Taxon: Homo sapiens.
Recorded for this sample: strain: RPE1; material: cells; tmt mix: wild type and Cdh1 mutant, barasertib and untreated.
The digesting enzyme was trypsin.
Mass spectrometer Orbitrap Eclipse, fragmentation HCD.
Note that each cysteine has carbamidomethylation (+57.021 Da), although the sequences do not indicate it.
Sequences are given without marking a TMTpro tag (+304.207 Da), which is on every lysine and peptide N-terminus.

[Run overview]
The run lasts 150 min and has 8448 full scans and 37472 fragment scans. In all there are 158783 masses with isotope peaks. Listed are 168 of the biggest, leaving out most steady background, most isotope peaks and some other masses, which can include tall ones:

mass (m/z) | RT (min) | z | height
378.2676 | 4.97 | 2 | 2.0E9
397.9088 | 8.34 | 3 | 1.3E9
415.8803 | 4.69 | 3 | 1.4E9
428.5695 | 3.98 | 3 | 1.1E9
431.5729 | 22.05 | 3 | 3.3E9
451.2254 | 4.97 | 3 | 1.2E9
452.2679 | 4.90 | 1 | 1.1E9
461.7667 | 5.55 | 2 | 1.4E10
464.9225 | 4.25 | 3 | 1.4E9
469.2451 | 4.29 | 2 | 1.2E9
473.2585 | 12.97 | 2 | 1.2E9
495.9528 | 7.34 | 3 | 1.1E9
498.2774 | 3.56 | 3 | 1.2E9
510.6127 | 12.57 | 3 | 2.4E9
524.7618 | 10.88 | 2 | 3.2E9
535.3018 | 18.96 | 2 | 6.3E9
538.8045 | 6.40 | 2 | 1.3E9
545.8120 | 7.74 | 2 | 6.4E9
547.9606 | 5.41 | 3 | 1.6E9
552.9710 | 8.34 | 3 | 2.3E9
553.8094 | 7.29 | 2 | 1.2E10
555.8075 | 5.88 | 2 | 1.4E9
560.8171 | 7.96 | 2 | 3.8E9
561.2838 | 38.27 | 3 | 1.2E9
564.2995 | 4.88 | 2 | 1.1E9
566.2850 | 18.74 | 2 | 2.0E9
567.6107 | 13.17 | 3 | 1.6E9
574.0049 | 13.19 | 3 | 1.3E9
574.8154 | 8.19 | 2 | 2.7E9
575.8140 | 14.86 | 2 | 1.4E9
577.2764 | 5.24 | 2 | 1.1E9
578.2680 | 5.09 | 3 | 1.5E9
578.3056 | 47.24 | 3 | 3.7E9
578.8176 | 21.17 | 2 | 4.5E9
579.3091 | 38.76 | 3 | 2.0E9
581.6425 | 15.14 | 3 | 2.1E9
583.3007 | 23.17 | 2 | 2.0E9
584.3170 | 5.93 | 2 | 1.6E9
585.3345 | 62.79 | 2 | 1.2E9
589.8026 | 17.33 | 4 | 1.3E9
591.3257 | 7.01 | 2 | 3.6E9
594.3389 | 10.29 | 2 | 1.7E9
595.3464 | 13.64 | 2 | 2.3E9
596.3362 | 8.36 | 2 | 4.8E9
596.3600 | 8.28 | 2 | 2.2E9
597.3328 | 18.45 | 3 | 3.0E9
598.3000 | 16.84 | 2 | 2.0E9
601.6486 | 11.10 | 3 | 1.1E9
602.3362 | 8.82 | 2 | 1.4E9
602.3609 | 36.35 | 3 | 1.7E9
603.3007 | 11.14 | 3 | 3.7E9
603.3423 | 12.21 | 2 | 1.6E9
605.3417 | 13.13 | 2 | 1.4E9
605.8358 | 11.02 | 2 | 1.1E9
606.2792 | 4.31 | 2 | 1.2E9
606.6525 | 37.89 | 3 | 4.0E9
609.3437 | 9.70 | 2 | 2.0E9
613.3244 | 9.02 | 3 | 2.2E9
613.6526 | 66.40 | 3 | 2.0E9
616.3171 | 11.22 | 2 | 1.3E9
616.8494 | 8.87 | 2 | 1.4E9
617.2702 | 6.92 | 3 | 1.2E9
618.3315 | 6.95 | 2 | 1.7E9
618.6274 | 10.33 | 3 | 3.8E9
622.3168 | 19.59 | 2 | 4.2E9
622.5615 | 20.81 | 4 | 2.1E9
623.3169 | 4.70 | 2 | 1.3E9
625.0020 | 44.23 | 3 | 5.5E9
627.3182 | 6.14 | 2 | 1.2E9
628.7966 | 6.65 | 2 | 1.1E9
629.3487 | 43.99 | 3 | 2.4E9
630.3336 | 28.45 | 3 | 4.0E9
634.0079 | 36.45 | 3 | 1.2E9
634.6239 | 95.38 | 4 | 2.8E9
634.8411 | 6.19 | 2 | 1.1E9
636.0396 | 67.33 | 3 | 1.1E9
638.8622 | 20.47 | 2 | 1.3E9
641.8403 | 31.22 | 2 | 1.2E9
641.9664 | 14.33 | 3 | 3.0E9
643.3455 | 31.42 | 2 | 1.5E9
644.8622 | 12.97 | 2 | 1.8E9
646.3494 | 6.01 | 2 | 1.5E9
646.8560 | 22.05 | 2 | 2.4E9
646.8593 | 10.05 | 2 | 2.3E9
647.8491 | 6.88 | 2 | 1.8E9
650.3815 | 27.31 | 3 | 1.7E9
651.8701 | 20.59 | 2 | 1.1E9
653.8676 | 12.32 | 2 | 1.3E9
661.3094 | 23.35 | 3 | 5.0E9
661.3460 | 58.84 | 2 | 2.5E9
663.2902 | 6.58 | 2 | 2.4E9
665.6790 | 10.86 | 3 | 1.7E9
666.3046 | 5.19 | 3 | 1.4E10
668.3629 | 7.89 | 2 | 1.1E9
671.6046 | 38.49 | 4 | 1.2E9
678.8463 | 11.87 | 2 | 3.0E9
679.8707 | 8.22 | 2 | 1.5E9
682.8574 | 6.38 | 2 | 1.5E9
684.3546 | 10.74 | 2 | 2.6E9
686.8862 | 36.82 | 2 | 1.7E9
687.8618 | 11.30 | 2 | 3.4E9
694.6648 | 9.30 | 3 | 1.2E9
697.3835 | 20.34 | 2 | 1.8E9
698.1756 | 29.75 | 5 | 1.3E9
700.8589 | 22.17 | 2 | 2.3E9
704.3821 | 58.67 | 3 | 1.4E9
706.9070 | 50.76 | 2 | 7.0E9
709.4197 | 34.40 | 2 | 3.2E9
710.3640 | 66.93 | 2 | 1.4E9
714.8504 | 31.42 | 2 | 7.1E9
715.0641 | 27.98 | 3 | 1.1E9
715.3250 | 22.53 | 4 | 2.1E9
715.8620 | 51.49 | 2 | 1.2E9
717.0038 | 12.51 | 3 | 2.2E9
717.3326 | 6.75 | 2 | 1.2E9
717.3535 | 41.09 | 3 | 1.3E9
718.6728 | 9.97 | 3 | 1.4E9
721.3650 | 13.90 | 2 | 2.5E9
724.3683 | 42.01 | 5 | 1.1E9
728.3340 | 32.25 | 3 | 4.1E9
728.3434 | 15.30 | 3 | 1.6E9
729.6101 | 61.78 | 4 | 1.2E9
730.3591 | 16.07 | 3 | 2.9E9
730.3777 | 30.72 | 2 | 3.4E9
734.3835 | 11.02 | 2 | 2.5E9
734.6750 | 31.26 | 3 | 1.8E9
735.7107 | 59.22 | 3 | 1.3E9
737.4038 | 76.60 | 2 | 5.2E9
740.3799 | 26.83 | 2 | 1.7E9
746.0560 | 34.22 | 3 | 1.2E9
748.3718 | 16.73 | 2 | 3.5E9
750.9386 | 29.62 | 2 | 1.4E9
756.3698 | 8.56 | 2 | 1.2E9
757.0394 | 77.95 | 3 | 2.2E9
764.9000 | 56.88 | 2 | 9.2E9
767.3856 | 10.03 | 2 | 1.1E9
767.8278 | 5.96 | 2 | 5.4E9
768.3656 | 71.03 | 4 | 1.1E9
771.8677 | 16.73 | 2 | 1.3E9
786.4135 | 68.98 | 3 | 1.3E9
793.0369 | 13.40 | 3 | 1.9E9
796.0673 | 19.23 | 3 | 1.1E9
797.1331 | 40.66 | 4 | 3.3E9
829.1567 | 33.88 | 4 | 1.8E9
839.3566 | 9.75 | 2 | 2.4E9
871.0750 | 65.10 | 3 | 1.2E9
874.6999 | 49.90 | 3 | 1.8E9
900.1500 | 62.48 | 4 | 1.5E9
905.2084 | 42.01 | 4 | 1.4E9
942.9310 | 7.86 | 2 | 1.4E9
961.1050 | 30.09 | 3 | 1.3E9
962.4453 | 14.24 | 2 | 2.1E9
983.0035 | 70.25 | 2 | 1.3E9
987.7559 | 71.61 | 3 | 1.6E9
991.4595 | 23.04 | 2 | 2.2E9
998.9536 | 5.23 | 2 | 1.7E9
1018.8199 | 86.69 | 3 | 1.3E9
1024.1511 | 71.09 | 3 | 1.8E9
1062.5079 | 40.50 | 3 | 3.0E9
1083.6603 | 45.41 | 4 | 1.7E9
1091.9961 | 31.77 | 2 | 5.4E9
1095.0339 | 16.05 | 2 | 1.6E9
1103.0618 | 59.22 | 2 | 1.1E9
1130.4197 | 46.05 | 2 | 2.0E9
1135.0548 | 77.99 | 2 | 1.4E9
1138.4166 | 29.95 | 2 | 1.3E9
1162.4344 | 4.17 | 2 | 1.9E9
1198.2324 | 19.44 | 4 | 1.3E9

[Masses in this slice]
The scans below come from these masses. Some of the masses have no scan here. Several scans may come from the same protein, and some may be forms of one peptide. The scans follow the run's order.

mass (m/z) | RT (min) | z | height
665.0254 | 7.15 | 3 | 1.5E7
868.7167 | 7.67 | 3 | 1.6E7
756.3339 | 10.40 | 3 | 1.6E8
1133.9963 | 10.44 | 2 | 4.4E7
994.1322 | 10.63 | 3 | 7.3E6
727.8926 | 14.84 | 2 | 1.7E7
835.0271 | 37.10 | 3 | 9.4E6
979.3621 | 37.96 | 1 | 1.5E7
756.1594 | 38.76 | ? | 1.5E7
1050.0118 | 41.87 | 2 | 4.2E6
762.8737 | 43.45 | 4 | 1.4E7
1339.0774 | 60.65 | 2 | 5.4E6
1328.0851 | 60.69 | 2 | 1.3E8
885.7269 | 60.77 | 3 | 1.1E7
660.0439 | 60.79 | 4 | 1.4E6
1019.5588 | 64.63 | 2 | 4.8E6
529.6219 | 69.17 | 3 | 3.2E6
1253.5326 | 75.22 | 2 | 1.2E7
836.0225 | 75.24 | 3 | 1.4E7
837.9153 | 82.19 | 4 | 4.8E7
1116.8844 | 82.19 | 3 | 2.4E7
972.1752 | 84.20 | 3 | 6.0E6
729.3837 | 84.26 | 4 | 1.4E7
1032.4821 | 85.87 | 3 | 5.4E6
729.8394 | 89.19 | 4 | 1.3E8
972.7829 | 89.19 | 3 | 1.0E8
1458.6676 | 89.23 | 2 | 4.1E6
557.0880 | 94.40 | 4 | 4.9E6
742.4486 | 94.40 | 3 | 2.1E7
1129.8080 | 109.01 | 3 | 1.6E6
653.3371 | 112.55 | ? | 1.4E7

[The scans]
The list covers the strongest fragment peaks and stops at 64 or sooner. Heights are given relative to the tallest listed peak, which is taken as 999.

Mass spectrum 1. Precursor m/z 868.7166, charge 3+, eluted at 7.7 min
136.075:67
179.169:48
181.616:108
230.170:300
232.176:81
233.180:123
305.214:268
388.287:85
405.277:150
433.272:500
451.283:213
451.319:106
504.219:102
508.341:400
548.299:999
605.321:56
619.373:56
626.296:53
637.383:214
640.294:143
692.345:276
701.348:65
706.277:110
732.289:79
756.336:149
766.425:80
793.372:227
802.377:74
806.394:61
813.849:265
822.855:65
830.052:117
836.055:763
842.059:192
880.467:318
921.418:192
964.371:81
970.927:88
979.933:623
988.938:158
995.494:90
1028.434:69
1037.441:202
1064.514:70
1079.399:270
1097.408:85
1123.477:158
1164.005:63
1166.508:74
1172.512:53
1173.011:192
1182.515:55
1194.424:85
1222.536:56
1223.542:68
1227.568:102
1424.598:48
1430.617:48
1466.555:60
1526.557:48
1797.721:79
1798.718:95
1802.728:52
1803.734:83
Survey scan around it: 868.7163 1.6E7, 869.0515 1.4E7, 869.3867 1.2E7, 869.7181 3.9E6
Ion assignments: no assignments
Shortlist: no reliable match

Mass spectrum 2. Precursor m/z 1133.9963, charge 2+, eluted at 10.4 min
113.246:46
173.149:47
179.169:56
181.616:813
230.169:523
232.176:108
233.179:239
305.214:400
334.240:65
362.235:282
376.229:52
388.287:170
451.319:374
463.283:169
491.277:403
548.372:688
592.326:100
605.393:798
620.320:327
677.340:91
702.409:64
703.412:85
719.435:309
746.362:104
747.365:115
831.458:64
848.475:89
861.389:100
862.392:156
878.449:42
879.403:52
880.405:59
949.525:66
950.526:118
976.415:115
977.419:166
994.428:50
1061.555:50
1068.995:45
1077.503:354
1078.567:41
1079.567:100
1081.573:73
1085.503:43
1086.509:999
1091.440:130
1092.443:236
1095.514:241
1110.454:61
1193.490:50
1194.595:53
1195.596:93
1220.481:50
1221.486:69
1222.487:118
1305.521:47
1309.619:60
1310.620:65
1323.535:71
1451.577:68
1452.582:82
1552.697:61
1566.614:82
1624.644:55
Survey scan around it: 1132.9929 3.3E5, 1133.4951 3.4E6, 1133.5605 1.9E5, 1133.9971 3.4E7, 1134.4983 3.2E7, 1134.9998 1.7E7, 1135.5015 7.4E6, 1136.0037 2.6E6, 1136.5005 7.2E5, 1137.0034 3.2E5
Ion assignments: 305.214 cleaved tag | 334.240 a1 | 362.235 b1 | 451.319 y1 | 463.283 a2 | 491.277 b2 | 548.372 y2 | 592.326 a3 | 605.393 y3 | 620.320 b3 | 677.340 b4 | 702.409 y4-NH3 | 719.435 y4 | 746.362 b5-H3PO4 | 831.458 y5-NH3 | 848.475 y5 | 861.389 b6-H3PO4 | 949.525 y6 | 976.415 b7-H3PO4 | 1078.567 y7 | 1091.440 b8-H3PO4 | 1220.481 b9-H3PO4 | 1221.486 b9-H3PO4 M+1
Shortlist: {"GEEGS[+79.9663]DDDETENGPK": 0.99}

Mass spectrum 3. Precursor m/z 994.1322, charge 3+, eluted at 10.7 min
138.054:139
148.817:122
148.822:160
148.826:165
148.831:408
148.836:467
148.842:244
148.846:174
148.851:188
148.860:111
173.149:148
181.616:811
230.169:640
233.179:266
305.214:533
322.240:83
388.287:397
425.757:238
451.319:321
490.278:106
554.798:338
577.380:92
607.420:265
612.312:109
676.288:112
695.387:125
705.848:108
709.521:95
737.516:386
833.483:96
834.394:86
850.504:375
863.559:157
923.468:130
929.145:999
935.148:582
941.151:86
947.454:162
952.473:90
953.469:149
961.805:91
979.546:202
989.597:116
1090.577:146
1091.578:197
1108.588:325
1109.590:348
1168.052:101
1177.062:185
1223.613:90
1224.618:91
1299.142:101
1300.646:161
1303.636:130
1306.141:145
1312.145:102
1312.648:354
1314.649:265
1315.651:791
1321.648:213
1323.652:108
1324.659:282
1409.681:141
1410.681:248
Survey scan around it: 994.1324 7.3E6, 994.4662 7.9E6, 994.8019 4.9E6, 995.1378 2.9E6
Ion assignments: 305.214 cleaved tag | 425.757 y5++ | 451.319 y1 | 490.278 y6++ | 554.798 y7++ | 607.420 y2 | 612.312 y8++ | 709.521 a1 | 737.516 b1 | 833.483 y5-NH3 | 850.504 y5 | 863.559 b3-H3PO4 | 979.546 y6 | 1090.577 y7-H2O | 1091.578 y7-H2O M+1 | 1108.588 y7 | 1109.590 y7 M+1 | 1223.613 y8 | 1224.618 y8 M+1 | 1409.681 y10
Shortlist: {"KGS[+79.9663]GS[+79.9663]EQEGEDEEGGERK": 0.99}

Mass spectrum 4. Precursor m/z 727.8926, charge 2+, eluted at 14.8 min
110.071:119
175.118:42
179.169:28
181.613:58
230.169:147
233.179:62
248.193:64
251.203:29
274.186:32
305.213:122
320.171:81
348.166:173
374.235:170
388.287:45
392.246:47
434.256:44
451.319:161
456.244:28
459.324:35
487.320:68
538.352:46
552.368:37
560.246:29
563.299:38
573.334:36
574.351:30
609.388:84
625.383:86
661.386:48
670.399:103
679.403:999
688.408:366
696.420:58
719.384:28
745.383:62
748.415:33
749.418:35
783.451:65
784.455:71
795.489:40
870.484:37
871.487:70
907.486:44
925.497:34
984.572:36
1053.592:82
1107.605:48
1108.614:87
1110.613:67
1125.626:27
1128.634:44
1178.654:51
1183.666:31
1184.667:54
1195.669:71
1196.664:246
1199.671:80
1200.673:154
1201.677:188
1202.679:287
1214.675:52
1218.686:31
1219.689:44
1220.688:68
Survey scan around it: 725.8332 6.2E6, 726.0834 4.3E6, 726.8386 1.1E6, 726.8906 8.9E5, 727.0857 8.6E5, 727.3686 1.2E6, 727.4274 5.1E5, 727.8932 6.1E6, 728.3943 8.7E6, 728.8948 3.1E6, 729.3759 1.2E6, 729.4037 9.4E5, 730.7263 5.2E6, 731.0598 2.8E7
Ion assignments: 305.213 cleaved tag | 451.319 y1 | 487.320 b2-H3PO4 | 552.368 y2 | 574.351 b3-H3PO4 | 609.388 y3 | 661.386 b4-H3PO4 | 696.420 y4 | 748.415 b5-H3PO4 | 783.451 y5 | 870.484 y6
Shortlist: {"S[+79.9663]LSSSGTK": 0.90, "SLS[+79.9663]SSGTK": 0.05}
The doubt is over which residue is modified.

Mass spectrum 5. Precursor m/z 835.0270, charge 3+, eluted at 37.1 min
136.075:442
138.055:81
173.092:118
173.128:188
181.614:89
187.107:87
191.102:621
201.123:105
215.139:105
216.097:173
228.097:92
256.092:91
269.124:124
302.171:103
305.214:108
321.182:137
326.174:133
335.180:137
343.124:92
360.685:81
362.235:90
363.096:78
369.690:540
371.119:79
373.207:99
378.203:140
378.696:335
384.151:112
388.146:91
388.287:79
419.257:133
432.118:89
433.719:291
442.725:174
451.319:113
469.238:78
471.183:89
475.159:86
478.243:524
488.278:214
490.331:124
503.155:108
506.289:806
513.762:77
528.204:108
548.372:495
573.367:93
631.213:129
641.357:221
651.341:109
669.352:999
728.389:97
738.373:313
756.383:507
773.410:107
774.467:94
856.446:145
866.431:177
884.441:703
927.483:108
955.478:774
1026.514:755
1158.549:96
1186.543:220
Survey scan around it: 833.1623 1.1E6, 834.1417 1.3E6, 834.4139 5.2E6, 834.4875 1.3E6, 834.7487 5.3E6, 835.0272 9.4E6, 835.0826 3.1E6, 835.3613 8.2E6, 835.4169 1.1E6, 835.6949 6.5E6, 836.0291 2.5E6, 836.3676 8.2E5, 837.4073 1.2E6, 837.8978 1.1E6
Ion assignments: 136.075 Imm-Y | 173.092 y2-H2O | 191.102 y2 | 215.139 int LT | 216.097 int SQ | 305.214 cleaved tag | 362.235 b1 | 363.096 int CSD | 373.207 y4-H3PO4 | 388.146 int QGSD | 419.257 b2 | 471.183 y4 | 488.278 b3-H2O | 506.289 b3 | 641.357 a4 | 651.341 b4-H2O | 669.352 b4 | 728.389 a5 | 738.373 b5-H2O | 756.383 b5 | 856.446 a6 | 866.431 b6-H2O | 884.441 b6 | 927.483 a7 | 955.478 b7 | 1026.514 b8 | 1158.549 a9 | 1186.543 b9
Shortlist: {"GGSYSQAACSDSAQGSDVS[+79.9663]LTA": 0.55, "GGSYSQAACSDSAQGS[+79.9663]DVSLTA": 0.20, "GGSYSQAACSDS[+79.9663]AQGSDVSLTA": 0.15, "GGSYSQAACS[+79.9663]DSAQGSDVSLTA": 0.05}
The doubt is over which residue is modified.

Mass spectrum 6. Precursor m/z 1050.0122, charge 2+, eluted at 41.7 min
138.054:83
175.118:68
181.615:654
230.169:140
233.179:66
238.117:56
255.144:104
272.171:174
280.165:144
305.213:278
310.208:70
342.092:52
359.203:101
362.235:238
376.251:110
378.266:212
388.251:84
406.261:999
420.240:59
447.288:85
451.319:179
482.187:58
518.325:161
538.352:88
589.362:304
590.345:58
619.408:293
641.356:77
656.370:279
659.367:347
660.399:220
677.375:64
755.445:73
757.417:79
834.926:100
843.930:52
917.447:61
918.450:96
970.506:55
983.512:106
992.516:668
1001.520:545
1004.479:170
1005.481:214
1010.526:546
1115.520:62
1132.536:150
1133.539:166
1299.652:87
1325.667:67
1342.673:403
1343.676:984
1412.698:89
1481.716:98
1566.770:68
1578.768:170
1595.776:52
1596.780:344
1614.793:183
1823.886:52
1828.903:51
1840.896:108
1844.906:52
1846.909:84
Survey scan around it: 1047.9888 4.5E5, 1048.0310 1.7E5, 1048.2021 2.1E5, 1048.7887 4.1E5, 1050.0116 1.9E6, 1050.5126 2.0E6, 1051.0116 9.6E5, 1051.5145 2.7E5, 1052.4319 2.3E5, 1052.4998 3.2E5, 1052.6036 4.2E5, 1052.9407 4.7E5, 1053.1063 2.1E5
Ion assignments: 175.118 y1 | 255.144 y2-NH3 | 272.171 y2 | 305.213 cleaved tag | 359.203 y3 | 378.266 a1 | 406.261 b1 | 590.345 b3 | 656.370 y6 | 659.367 b4-H3PO4 | 757.417 y7 | 917.447 y8 | 1004.479 y9 | 1005.481 y9 M+1 | 1115.520 y10-NH3 | 1132.536 y10 | 1133.539 y10 M+1 | 1342.673 y12 | 1595.776 y15-H3PO4
Shortlist: {"TPSS[+79.9663]PLQSCTPSLSPR": 0.99}

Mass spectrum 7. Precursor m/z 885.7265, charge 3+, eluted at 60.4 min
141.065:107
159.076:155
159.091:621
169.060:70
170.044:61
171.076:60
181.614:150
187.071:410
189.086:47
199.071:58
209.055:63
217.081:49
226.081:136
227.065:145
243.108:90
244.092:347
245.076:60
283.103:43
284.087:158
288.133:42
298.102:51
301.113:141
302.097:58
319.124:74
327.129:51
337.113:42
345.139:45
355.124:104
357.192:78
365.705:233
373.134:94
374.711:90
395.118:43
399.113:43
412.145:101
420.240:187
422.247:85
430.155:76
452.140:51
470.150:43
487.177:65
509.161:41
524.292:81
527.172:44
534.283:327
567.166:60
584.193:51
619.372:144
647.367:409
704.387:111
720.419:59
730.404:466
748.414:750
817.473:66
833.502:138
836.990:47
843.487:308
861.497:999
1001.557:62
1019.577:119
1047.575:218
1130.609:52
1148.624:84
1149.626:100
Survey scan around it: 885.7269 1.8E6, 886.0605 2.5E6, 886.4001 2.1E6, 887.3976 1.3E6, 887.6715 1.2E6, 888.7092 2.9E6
Ion assignments: 159.076 int EG-CO | 159.091 Imm-W | 169.060 int EG-H2O | 171.076 int TS-H2O | 187.071 int EG | 189.086 int TS | 199.071 int SE-H2O | 217.081 int SE | 243.108 int NQ | 244.092 y2-H2O | 245.076 y2-NH3 | 288.133 int WT | 301.113 y3-H2O | 302.097 y3-NH3 | 319.124 y3 | 373.134 int EGDA | 420.240 b1 | 430.155 y4-H2O | 487.177 y5-H2O | 534.283 b2 | 619.372 a3 | 647.367 b3 | 720.419 a4 | 730.404 b4-H2O | 748.414 b4 | 833.502 a5 | 843.487 b5-H2O | 861.497 b5 | 1019.577 a6 | 1047.575 b6 | 1130.609 b7-H2O | 1148.624 b7 | 1149.626 b7 M+1
Shortlist: {"DNLTLWTSENQGDEGDAGEGEN": 0.90}

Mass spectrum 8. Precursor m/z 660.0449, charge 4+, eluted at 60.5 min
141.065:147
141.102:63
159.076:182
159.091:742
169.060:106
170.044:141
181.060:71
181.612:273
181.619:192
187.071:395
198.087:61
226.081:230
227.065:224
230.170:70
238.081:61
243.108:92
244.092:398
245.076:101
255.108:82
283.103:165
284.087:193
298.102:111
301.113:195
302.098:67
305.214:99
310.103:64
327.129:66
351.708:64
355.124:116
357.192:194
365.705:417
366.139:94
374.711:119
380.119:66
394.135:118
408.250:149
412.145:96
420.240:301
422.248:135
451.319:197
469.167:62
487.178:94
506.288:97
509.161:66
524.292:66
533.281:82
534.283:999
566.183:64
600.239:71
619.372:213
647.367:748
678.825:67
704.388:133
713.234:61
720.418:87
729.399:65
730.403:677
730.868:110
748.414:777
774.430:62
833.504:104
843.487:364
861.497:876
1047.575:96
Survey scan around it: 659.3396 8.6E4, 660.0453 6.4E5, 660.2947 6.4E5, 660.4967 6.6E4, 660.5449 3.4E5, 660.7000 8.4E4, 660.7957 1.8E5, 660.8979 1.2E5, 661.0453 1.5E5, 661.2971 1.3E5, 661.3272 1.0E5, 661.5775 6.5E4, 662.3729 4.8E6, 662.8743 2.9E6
Ion assignments: 141.065 int GE[-18.0106]-CO | 159.076 int EG-CO | 159.091 Imm-W | 169.060 int GE[-18.0106] | 187.071 int EG | 226.081 y2-H2O | 227.065 y2-NH3 | 243.108 int NQ | 244.092 y2 | 245.076 int DE | 283.103 y3-H2O | 284.087 y3-NH3 | 298.102 int EGE[-18.0106] | 301.113 y3 | 302.098 int GDE | 305.214 cleaved tag | 355.124 int GEGE[-18.0106] | 412.145 y4-H2O | 420.240 b1 | 469.167 y5-H2O | 487.178 y5 | 506.288 a2 | 534.283 b2 | 619.372 a3 | 647.367 b3 | 713.234 y8-NH3 | 720.418 a4 | 730.403 b4-H2O | 748.414 b4 | 833.504 a5 | 843.487 b5-H2O | 861.497 b5 | 1047.575 b6
Shortlist: {"DNLTLWTSENQGDEGDAGEGE[-18.0106]N": 0.40, "none of these": 0.60}

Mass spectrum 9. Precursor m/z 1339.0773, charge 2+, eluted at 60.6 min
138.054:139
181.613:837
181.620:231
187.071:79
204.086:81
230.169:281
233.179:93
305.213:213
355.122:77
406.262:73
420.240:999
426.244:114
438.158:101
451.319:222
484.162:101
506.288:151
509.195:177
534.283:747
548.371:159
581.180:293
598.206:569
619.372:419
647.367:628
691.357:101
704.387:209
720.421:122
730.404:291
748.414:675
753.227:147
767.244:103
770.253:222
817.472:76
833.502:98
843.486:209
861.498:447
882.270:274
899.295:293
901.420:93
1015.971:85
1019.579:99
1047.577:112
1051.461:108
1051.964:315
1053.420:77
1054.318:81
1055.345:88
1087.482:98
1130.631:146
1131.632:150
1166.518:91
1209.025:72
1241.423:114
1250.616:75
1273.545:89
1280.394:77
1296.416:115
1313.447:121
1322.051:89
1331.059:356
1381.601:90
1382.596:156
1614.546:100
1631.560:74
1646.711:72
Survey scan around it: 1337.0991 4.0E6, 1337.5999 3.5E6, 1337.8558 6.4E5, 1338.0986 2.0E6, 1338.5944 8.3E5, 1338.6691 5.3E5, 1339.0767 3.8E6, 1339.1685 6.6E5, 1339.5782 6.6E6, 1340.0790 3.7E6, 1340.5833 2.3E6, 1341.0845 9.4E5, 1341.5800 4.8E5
Ion assignments: 187.071 int EG | 305.213 cleaved tag | 420.240 b1 | 506.288 a2 | 534.283 b2 | 581.180 y6-NH3 | 598.206 y6 | 619.372 a3 | 647.367 b3 | 720.421 a4 | 730.404 b4-H2O | 748.414 b4 | 753.227 y8-NH3 | 770.253 y8 | 833.502 a5 | 843.486 b5-H2O | 861.498 b5 | 882.270 y9-NH3 | 899.295 y9 | 1019.579 a6 | 1047.577 b6 | 1054.318 y11-NH3 | 1296.416 y13-NH3 | 1313.447 y13
Shortlist: {"DNLTLWTSENQGDEGDAGEGEN, carrying a sodium ion in place of a proton (+21.982 Da) at an undetermined site": 0.40, "none of these": 0.60}

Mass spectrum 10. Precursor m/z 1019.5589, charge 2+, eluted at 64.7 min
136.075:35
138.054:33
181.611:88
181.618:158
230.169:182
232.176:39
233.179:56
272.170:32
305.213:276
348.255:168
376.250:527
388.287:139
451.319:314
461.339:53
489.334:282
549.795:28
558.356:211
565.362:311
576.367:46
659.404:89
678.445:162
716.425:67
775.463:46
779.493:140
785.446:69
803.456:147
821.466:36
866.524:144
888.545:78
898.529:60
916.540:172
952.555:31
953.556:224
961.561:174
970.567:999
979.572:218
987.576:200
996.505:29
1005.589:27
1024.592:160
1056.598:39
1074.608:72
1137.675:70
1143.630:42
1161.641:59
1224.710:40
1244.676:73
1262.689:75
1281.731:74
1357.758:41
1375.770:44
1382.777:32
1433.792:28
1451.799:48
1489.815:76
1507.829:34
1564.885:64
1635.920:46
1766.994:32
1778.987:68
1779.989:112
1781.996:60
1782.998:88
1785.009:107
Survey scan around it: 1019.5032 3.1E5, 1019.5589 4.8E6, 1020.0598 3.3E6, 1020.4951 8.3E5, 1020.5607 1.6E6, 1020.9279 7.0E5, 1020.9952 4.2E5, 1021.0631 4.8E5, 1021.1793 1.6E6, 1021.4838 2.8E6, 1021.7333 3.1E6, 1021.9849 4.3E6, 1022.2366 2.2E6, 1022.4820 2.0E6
Ion assignments: 305.213 cleaved tag | 348.255 a1 | 376.250 b1 | 451.319 y1 | 461.339 a2 | 489.334 b2 | 558.356 b3-H3PO4 | 565.362 y2 | 659.404 b4-H3PO4 | 678.445 y3 | 716.425 b5-H3PO4 | 779.493 y4 | 803.456 b6-H3PO4 | 866.524 y5 | 916.540 b7-H3PO4 | 953.556 y6 | 970.567 p-H3PO4++ | 987.576 b8-H3PO4 | 996.505 b7-H2O | 1024.592 y7 | 1074.608 b9-H3PO4 | 1137.675 y8 | 1161.641 b10-H3PO4 | 1224.710 y9 | 1262.689 b11-H3PO4 | 1281.731 y10 | 1375.770 b12-H3PO4 | 1382.777 y11 | 1451.799 y12-H3PO4 | 1489.815 b13-H3PO4 | 1564.885 y13-H3PO4
Shortlist: {"AIS[+79.9663]TGSLASSTLNK": 0.65, "AIST[+79.9663]GSLASSTLNK": 0.30}
The doubt is over which residue is modified.

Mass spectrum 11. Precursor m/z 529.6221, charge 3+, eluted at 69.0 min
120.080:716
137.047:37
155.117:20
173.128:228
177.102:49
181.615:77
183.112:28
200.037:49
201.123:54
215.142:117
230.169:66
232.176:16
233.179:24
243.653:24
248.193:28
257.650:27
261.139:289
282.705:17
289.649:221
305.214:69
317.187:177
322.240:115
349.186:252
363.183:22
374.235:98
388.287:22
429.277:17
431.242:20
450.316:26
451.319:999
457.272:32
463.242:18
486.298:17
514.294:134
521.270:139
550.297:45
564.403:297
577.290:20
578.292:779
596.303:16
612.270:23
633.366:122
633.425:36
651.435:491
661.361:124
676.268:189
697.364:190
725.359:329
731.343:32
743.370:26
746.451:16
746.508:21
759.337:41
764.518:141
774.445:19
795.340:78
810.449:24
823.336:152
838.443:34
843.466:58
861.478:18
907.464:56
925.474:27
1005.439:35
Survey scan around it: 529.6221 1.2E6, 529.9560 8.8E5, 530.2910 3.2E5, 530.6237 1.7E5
Ion assignments: 120.080 Imm-F | 173.128 int LS-CO | 183.112 int LS-H2O | 201.123 int LS | 282.705 y2++ | 305.214 cleaved tag | 451.319 y1 | 521.270 b2-H3PO4 | 564.403 y2 | 578.292 b3-H3PO4 | 612.270 b3-CH4SO | 633.425 y3-H2O | 651.435 y3 | 676.268 b3 | 725.359 b4-H3PO4 | 746.508 y4-H2O | 759.337 b4-CH4SO | 764.518 y4 | 795.340 a4 | 823.336 b4 | 838.443 b5-H3PO4 | 925.474 b6-H3PO4 | 1005.439 b6-H2O
Shortlist: {"S[+79.9663]M[+15.9949]GFLSIK": 0.99}

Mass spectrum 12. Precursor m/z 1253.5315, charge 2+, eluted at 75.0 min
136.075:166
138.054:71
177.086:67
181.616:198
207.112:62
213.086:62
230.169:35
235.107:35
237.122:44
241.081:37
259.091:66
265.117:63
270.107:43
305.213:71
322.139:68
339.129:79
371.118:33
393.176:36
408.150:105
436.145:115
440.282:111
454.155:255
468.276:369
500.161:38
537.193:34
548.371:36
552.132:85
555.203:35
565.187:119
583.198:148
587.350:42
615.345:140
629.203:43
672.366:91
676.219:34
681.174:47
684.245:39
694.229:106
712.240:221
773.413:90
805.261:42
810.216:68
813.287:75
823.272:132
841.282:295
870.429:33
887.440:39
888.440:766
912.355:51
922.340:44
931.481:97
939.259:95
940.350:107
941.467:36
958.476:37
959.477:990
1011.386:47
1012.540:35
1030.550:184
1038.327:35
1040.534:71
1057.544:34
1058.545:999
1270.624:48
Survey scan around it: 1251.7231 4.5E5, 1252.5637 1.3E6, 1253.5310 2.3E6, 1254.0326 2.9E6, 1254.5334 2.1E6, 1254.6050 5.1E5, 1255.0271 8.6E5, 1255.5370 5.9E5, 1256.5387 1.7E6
Ion assignments: 136.075 Imm-Y | 177.086 y2 | 207.112 int AY-CO | 213.086 int PD | 235.107 int AY | 237.122 int YT-CO | 241.081 int EE-H2O | 259.091 int EE | 265.117 int YT | 270.107 int PDG | 305.213 cleaved tag | 322.139 y3-H2O | 393.176 y4-H2O | 440.282 a1 | 468.276 b1 | 552.132 int PDGS[+79.9663]D | 587.350 a2 | 615.345 b2 | 672.366 b3 | 681.174 int PDGS[+79.9663]DE | 773.413 b4 | 870.429 b5-H2O | 888.440 b5 | 931.481 a6 | 941.467 b6-H2O | 959.477 b6 | 1030.550 a7 | 1040.534 b7-H2O | 1058.545 b7 | 1270.624 b9
Shortlist: {"YFGTDAVPDGS[+79.9663]DEEEVAYTG": 0.85, "YFGTDAVPDGSDEEEVAYT[+79.9663]G": 0.05}
The doubt is over which residue is modified.

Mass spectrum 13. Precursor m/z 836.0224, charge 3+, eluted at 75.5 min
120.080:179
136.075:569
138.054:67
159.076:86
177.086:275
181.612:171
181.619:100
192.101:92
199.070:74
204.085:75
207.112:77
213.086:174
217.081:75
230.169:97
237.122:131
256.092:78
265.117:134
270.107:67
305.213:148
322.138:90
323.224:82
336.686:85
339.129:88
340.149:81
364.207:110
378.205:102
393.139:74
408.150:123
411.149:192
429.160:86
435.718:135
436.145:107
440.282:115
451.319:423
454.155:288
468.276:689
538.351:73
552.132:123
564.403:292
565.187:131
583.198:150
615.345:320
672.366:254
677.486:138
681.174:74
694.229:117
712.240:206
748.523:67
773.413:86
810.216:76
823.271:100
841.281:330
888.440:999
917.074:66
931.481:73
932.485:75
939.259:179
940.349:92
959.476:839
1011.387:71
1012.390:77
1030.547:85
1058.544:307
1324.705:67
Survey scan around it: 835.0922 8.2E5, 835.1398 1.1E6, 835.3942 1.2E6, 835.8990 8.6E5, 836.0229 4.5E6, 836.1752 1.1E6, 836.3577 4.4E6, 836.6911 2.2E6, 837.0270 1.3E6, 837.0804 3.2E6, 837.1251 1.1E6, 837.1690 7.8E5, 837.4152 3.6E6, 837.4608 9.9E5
The same neutral mass as scan 12, in a different charge state and at about the same time. The peaks in common include that scan's b1, b2, b3, b4, b5, b6, b7 and y2.
Ion assignments: 120.080 Imm-F | 136.075 Imm-Y | 159.076 y2-H2O | 177.086 y2 | 199.070 int TD-H2O | 213.086 int PD | 217.081 int TD | 237.122 int YT-CO | 265.117 int YT | 270.107 int PDG | 305.213 cleaved tag | 322.138 y3-H2O | 340.149 y3 | 440.282 a1 | 468.276 b1 | 552.132 int PDGS[+79.9663]D | 615.345 b2 | 672.366 b3 | 681.174 int PDGS[+79.9663]DE | 773.413 b4 | 888.440 b5 | 931.481 a6 | 932.485 a6 M+1 | 959.476 b6 | 1030.547 a7 | 1058.544 b7
Shortlist: {"YFGTDAVPDGS[+79.9663]DEEEVAYTG": 0.90}

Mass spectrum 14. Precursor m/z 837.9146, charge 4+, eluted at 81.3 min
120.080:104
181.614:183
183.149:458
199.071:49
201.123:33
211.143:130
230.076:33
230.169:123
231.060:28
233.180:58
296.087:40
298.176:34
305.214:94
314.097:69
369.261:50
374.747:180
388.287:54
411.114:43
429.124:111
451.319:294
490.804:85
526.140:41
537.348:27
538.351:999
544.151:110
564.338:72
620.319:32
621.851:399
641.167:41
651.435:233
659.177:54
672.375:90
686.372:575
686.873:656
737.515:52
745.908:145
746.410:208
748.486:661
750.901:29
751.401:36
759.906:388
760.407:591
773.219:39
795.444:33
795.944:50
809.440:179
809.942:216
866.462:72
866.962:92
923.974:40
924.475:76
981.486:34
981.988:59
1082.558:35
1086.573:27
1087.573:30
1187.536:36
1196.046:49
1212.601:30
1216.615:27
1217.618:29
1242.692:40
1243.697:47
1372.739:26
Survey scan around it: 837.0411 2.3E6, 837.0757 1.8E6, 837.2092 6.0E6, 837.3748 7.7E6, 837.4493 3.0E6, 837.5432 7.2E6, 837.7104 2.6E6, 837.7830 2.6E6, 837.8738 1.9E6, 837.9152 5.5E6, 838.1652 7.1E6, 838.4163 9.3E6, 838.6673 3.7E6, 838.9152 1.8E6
Ion assignments: 120.080 Imm-F | 183.149 int LP-CO | 201.123 int IS | 211.143 int LP | 230.076 int ND | 231.060 int DD | 298.176 int PIS | 305.214 cleaved tag | 369.261 b1++ | 374.747 y4++ | 451.319 y1 | 490.804 b4++ | 538.351 y2 | 564.338 b5++ | 621.851 b6++ | 651.435 y3 | 686.372 b7++ | 686.873 b7++ M+1 | 737.515 b1 | 748.486 y4 | 750.901 b8-H2O++ | 751.401 b8-H2O++ M+1 | 759.906 b8++ | 760.407 b8++ M+1 | 809.440 b9++ | 809.942 b9++ M+1 | 866.462 b10++ | 866.962 b10++ M+1 | 923.974 b11++ | 924.475 b11++ M+1 | 981.486 b12++ | 981.988 b12++ M+1 | 1242.692 b6 | 1243.697 b6 M+1
Shortlist: {"KGGEFDEFVNDDT[+79.9663]DDDLPISK": 0.99}

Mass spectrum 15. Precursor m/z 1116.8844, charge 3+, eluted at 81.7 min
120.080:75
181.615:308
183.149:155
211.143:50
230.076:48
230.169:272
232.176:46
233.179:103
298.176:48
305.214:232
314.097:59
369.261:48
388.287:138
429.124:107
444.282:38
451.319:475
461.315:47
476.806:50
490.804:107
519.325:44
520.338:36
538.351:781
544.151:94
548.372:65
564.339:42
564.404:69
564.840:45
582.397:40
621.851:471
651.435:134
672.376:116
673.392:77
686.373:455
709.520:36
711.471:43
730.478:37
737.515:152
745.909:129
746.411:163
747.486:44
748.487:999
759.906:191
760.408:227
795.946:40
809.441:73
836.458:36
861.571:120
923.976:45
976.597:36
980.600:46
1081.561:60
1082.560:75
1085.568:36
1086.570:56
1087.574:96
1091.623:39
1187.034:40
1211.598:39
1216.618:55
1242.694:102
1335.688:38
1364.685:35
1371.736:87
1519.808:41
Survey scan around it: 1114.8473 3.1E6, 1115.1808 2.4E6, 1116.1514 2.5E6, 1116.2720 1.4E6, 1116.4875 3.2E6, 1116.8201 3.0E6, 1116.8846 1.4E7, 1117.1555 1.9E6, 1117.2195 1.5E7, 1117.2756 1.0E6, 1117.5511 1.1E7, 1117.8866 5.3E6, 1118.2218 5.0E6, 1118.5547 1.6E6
The same neutral mass as scan 14, at another charge and at about the same time. Shared peaks include scan 14's b7++, b8++, b9++, b11++, y1, y2, y3 and y4.
Ion assignments: 120.080 Imm-F | 183.149 int LP-CO | 211.143 int LP | 230.076 int ND | 298.176 int PIS | 305.214 cleaved tag | 369.261 b1++ | 451.319 y1 | 490.804 b4++ | 520.338 y2-H2O | 538.351 y2 | 564.339 b5++ | 564.840 b5++ M+1 | 621.851 b6++ | 651.435 y3 | 686.373 b7++ | 709.520 a1 | 730.478 y4-H2O | 737.515 b1 | 748.487 y4 | 759.906 b8++ | 760.408 b8++ M+1 | 809.441 b9++ | 861.571 y5 | 923.976 b11++ | 976.597 y6 | 980.600 b4 | 1091.623 y7 | 1242.694 b6 | 1371.736 b7
Shortlist: {"KGGEFDEFVNDDT[+79.9663]DDDLPISK": 0.99}

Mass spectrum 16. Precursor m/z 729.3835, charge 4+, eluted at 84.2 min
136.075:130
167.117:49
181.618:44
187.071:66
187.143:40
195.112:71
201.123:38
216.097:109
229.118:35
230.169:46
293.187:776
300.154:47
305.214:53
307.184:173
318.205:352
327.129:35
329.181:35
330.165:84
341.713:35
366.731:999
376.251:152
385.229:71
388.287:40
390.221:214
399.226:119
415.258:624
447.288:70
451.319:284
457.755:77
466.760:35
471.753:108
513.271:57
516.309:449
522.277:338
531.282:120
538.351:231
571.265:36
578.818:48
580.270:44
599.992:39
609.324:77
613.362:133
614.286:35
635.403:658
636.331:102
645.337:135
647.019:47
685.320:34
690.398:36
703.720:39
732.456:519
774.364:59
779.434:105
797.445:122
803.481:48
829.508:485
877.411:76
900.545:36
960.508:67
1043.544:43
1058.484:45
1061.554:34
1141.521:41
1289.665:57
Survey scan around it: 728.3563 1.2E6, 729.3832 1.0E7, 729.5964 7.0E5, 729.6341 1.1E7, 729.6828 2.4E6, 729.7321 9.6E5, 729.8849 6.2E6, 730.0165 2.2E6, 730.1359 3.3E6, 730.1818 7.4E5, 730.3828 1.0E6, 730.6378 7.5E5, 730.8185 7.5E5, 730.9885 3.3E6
Ion assignments: 136.075 Imm-Y | 167.117 int PP-CO | 187.071 int GE | 195.112 int PP | 201.123 int LD-CO | 216.097 int SQ | 229.118 int LD | 300.154 int LGE | 305.214 cleaved tag | 318.205 y3++ | 329.181 int SQL | 330.165 int TLD | 366.731 y4++ | 376.251 b1 | 415.258 y5++ | 447.288 b2 | 451.319 y1 | 516.309 b3-H3PO4 | 538.351 y2 | 613.362 b4-H3PO4 | 614.286 b3 | 635.403 y3 | 732.456 y4 | 797.445 b6-H3PO4 | 829.508 y5 | 877.411 b6-H2O | 900.545 y6 | 960.508 b7-H3PO4 | 1058.484 b7 | 1061.554 b8-H3PO4 | 1141.521 b8-H2O | 1289.665 b10-H3PO4
Shortlist: {"AAS[+79.9663]PPSYTLDLGESQLAPPPSK": 0.99}

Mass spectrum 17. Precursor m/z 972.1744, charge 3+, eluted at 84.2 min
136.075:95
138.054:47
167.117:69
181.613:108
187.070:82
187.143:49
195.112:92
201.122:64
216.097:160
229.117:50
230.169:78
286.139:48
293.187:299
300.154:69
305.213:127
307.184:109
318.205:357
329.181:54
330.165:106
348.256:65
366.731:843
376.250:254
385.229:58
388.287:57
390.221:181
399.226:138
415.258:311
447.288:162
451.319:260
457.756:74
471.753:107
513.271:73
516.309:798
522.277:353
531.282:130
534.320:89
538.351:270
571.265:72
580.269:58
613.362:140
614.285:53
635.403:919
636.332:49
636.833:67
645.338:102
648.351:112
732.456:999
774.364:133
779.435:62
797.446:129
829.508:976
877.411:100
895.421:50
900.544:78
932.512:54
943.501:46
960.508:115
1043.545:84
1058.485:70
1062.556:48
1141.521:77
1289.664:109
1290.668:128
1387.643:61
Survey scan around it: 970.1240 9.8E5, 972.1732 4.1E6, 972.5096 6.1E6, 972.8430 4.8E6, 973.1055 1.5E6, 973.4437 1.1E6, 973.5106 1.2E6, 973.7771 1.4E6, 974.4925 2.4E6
The same neutral mass as scan 16, in a different charge state and at about the same time. Shared peaks include scan 16's y2, y3, y3++, y4, y4++, y5, y5++ and y6.
Ion assignments: 136.075 Imm-Y | 167.117 int PP-CO | 187.070 int GE | 195.112 int PP | 201.122 int LD-CO | 216.097 int SQ | 229.117 int LD | 286.139 int DLG | 300.154 int LGE | 305.213 cleaved tag | 318.205 y3++ | 329.181 int SQL | 330.165 int TLD | 348.256 a1 | 366.731 y4++ | 376.250 b1 | 415.258 y5++ | 447.288 b2 | 451.319 y1 | 516.309 b3-H3PO4 | 538.351 y2 | 613.362 b4-H3PO4 | 614.285 b3 | 635.403 y3 | 732.456 y4 | 797.446 b6-H3PO4 | 829.508 y5 | 877.411 b6-H2O | 895.421 b6 | 900.544 y6 | 960.508 b7-H3PO4 | 1058.485 b7 | 1141.521 b8-H2O | 1289.664 b10-H3PO4 | 1290.668 b10-H3PO4 M+1 | 1387.643 b10
Shortlist: {"AAS[+79.9663]PPSYTLDLGESQLAPPPSK": 0.99}

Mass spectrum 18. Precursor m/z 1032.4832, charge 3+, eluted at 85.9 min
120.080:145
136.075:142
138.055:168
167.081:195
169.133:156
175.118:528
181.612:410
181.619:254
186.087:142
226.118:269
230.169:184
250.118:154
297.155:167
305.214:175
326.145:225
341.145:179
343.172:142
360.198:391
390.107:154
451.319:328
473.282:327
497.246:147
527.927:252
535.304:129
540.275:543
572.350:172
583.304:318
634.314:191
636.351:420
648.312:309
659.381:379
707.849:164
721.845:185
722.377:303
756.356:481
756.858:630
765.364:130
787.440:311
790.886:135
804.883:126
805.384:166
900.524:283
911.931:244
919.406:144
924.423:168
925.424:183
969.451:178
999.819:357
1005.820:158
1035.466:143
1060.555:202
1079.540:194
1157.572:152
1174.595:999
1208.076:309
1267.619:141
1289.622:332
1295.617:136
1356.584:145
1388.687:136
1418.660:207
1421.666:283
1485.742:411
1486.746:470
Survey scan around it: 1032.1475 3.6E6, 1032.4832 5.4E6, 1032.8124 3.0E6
Ion assignments: 120.080 Imm-F | 136.075 Imm-Y | 175.118 y1 | 186.087 int GQ | 226.118 int PQ | 305.214 cleaved tag | 341.145 int PQD | 343.172 y3-NH3 | 360.198 y3 | 390.107 int DNC | 473.282 y4 | 497.246 int DRPQ | 540.275 b6++ | 572.350 y5 | 583.304 b2 | 648.312 b8++ | 659.381 y6 | 721.845 b9++ | 722.377 b3-NH3 | 756.356 b10-H3PO4++ | 756.858 b10-H3PO4++ M+1 | 787.440 y7 | 804.883 b11-H3PO4++ | 805.384 b11-H3PO4++ M+1 | 900.524 y8 | 911.931 b13-H3PO4++ | 1060.555 y9 | 1079.540 b6 | 1157.572 y10-NH3 | 1174.595 y10 | 1267.619 a8 | 1289.622 y11 | 1295.617 b8 | 1388.687 y12 | 1485.742 y13 | 1486.746 y13 M+1
Shortlist: {"YDRPQDSEFS[+79.9663]PVDNCLQSVLGQR as its M+1 isotope": 0.99}

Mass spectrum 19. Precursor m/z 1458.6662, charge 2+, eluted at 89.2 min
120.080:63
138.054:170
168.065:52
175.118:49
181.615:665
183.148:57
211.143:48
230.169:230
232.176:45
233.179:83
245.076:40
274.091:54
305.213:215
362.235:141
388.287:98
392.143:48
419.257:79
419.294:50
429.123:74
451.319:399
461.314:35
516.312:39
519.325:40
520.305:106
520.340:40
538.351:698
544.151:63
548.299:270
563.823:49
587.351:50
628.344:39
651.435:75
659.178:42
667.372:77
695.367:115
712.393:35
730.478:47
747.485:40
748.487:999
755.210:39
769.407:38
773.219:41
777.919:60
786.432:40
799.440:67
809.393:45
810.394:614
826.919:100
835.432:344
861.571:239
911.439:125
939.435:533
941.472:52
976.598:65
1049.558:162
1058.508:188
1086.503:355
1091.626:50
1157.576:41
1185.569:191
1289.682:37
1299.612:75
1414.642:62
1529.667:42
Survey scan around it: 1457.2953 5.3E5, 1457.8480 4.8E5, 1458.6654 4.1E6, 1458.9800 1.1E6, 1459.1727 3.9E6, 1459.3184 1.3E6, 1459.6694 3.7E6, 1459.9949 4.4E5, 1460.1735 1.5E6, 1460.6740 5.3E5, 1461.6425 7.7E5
Relative to scan 14, the neutral mass is about 432.31 Da lighter. Recurring here: scan 14's y1, y2, y3 and y4. Moved by the same mass: that scan's b6 to 810.394 (b5 here).
Ion assignments: 120.080 Imm-F | 183.148 int LP-CO | 211.143 int LP | 245.076 int DE | 305.213 cleaved tag | 362.235 b1 | 392.143 int EFD | 419.257 b2 | 451.319 y1 | 520.305 a3 | 520.340 y2-H2O | 538.351 y2 | 548.299 b3 | 651.435 y3 | 667.372 a4 | 695.367 b4 | 730.478 y4-H2O | 748.487 y4 | 810.394 b5 | 861.571 y5 | 911.439 a6 | 939.435 b6 | 976.598 y6 | 1058.508 a7 | 1086.503 b7 | 1091.626 y7 | 1157.576 a8 | 1185.569 b8 | 1289.682 y9-H3PO4 | 1299.612 b9 | 1414.642 b10 | 1529.667 b11
Shortlist: {"GGEFDEFVNDDT[+79.9663]DDDLPISK": 0.99}

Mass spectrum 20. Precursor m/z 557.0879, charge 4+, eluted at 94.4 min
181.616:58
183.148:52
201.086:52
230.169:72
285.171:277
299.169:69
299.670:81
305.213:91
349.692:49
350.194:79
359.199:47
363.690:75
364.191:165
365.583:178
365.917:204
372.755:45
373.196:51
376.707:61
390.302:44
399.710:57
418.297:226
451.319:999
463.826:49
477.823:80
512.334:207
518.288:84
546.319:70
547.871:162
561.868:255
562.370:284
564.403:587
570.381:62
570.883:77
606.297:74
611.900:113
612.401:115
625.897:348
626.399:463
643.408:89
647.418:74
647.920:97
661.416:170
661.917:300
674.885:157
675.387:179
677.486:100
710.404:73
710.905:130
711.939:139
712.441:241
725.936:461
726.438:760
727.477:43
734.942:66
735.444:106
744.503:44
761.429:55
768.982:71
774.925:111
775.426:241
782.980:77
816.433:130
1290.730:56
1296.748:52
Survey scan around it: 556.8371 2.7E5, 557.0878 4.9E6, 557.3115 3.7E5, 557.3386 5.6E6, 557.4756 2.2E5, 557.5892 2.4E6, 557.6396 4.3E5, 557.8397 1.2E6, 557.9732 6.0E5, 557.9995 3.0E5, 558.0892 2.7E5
Ion assignments: 299.169 int VQA | 305.213 cleaved tag | 372.755 b4++ | 390.302 a1 | 418.297 b1 | 451.319 y1 | 477.823 b6++ | 512.334 b7-H3PO4++ | 561.868 b8-H3PO4++ | 562.370 b8-H3PO4++ M+1 | 564.403 y2 | 625.897 b9-H3PO4++ | 626.399 b9-H3PO4++ M+1 | 661.416 b10-H3PO4++ | 674.885 b9++ | 675.387 b9++ M+1 | 677.486 y3 | 710.404 b10++ | 725.936 b11-H3PO4++ | 726.438 b11-H3PO4++ M+1 | 727.477 b4-NH3 | 744.503 b4 | 774.925 b11++
Shortlist: {"LAVRPLS[+79.9663]VQAEILK": 0.99}

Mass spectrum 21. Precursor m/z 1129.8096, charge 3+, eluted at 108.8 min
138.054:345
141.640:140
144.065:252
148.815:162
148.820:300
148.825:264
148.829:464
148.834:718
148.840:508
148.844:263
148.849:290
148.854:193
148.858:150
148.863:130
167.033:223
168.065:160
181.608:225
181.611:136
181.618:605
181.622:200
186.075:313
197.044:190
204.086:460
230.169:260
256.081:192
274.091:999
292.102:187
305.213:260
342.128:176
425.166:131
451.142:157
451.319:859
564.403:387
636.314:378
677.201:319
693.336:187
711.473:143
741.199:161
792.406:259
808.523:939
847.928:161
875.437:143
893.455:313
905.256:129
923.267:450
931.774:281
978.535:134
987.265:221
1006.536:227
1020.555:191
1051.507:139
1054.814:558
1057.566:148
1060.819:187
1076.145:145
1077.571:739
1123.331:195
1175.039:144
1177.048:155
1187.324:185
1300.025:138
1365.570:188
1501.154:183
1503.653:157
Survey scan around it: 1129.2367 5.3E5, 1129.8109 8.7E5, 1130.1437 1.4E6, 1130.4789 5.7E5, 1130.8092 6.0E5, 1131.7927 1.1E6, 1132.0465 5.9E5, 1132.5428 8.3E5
Ion assignments: no assignments
Shortlist: no peptide assigned

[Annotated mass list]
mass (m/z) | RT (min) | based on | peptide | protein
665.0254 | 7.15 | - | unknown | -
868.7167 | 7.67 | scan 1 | unknown | -
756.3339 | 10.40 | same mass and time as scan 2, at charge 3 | GEEGS[+79.9663]DDDETENGPK | CTR9
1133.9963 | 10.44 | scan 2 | GEEGS[+79.9663]DDDETENGPK | CTR9
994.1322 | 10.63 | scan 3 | KGS[+79.9663]GS[+79.9663]EQEGEDEEGGERK | CTR9
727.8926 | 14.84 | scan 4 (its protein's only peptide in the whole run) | S[+79.9663]LSSSGTK (site uncertain) | EIF2AK3 (rests on one peptide)
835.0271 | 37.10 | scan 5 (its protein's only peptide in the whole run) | GGSYSQAACSDSAQGSDVS[+79.9663]LTA (site uncertain) | HLA-B (rests on one peptide)
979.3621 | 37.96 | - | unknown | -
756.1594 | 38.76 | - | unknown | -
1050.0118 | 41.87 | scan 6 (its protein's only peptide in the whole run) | TPSS[+79.9663]PLQSCTPSLSPR | ACD (rests on one peptide)
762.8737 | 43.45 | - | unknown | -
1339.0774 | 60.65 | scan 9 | DNLTLWTSENQGDEGDAGEGEN with a sodium ion in place of a proton (+21.982 Da); the site is not settled (only a guess) | YWHAB, if the peptide is right
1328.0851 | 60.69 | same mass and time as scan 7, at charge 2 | DNLTLWTSENQGDEGDAGEGEN | YWHAB
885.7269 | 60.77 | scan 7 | DNLTLWTSENQGDEGDAGEGEN | YWHAB
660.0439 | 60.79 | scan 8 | DNLTLWTSENQGDEGDAGEGE[-18.0106]N (only a guess) | YWHAB, if the peptide is right
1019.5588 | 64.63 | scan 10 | AIS[+79.9663]TGSLASSTLNK (site uncertain) | PTPN13
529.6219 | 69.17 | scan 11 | S[+79.9663]M[+15.9949]GFLSIK | PTPN13
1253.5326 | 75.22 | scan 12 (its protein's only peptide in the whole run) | YFGTDAVPDGS[+79.9663]DEEEVAYTG (site uncertain) | UCKL1 (rests on one peptide)
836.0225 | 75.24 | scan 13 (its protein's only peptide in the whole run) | YFGTDAVPDGS[+79.9663]DEEEVAYTG | UCKL1 (rests on one peptide)
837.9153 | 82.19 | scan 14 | KGGEFDEFVNDDT[+79.9663]DDDLPISK | CTR9
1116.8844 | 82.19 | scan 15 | KGGEFDEFVNDDT[+79.9663]DDDLPISK | CTR9
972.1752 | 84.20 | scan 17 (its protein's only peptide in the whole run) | AAS[+79.9663]PPSYTLDLGESQLAPPPSK | STRIP2 (rests on one peptide)
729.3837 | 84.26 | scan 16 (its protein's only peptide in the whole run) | AAS[+79.9663]PPSYTLDLGESQLAPPPSK | STRIP2 (rests on one peptide)
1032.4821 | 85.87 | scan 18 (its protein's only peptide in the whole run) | YDRPQDSEFS[+79.9663]PVDNCLQSVLGQR as its M+1 isotope | STRIP2 (rests on one peptide)
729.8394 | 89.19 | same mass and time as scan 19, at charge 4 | GGEFDEFVNDDT[+79.9663]DDDLPISK | CTR9
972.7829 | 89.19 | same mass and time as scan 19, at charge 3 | GGEFDEFVNDDT[+79.9663]DDDLPISK | CTR9
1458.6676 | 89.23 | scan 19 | GGEFDEFVNDDT[+79.9663]DDDLPISK | CTR9
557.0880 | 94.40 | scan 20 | LAVRPLS[+79.9663]VQAEILK | PTPN13
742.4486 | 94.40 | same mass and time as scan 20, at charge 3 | LAVRPLS[+79.9663]VQAEILK | PTPN13
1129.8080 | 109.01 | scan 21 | unknown | -
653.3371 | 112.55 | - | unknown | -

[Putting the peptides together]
- Scans 2, 3, 14, 15 and 19: 4 peptides of RNA polymerase-associated protein CTR9 homolog (CTR9, Q6PD62). These scans cover residues 913-933, 939-956 and 966-980 of its 1173 residues.
- Scans 10, 11 and 20: 3 peptides of Tyrosine-protein phosphatase non-receptor type 13 (PTPN13, Q12923). These scans cover residues 240-247 and 906-933 of its 2485 residues.
- Scans 16, 17 and 18: 2 peptides of Striatin-interacting protein 2 (STRIP2, Q9ULQ0). These scans cover residues 316-337 and 779-801 of its 834 residues.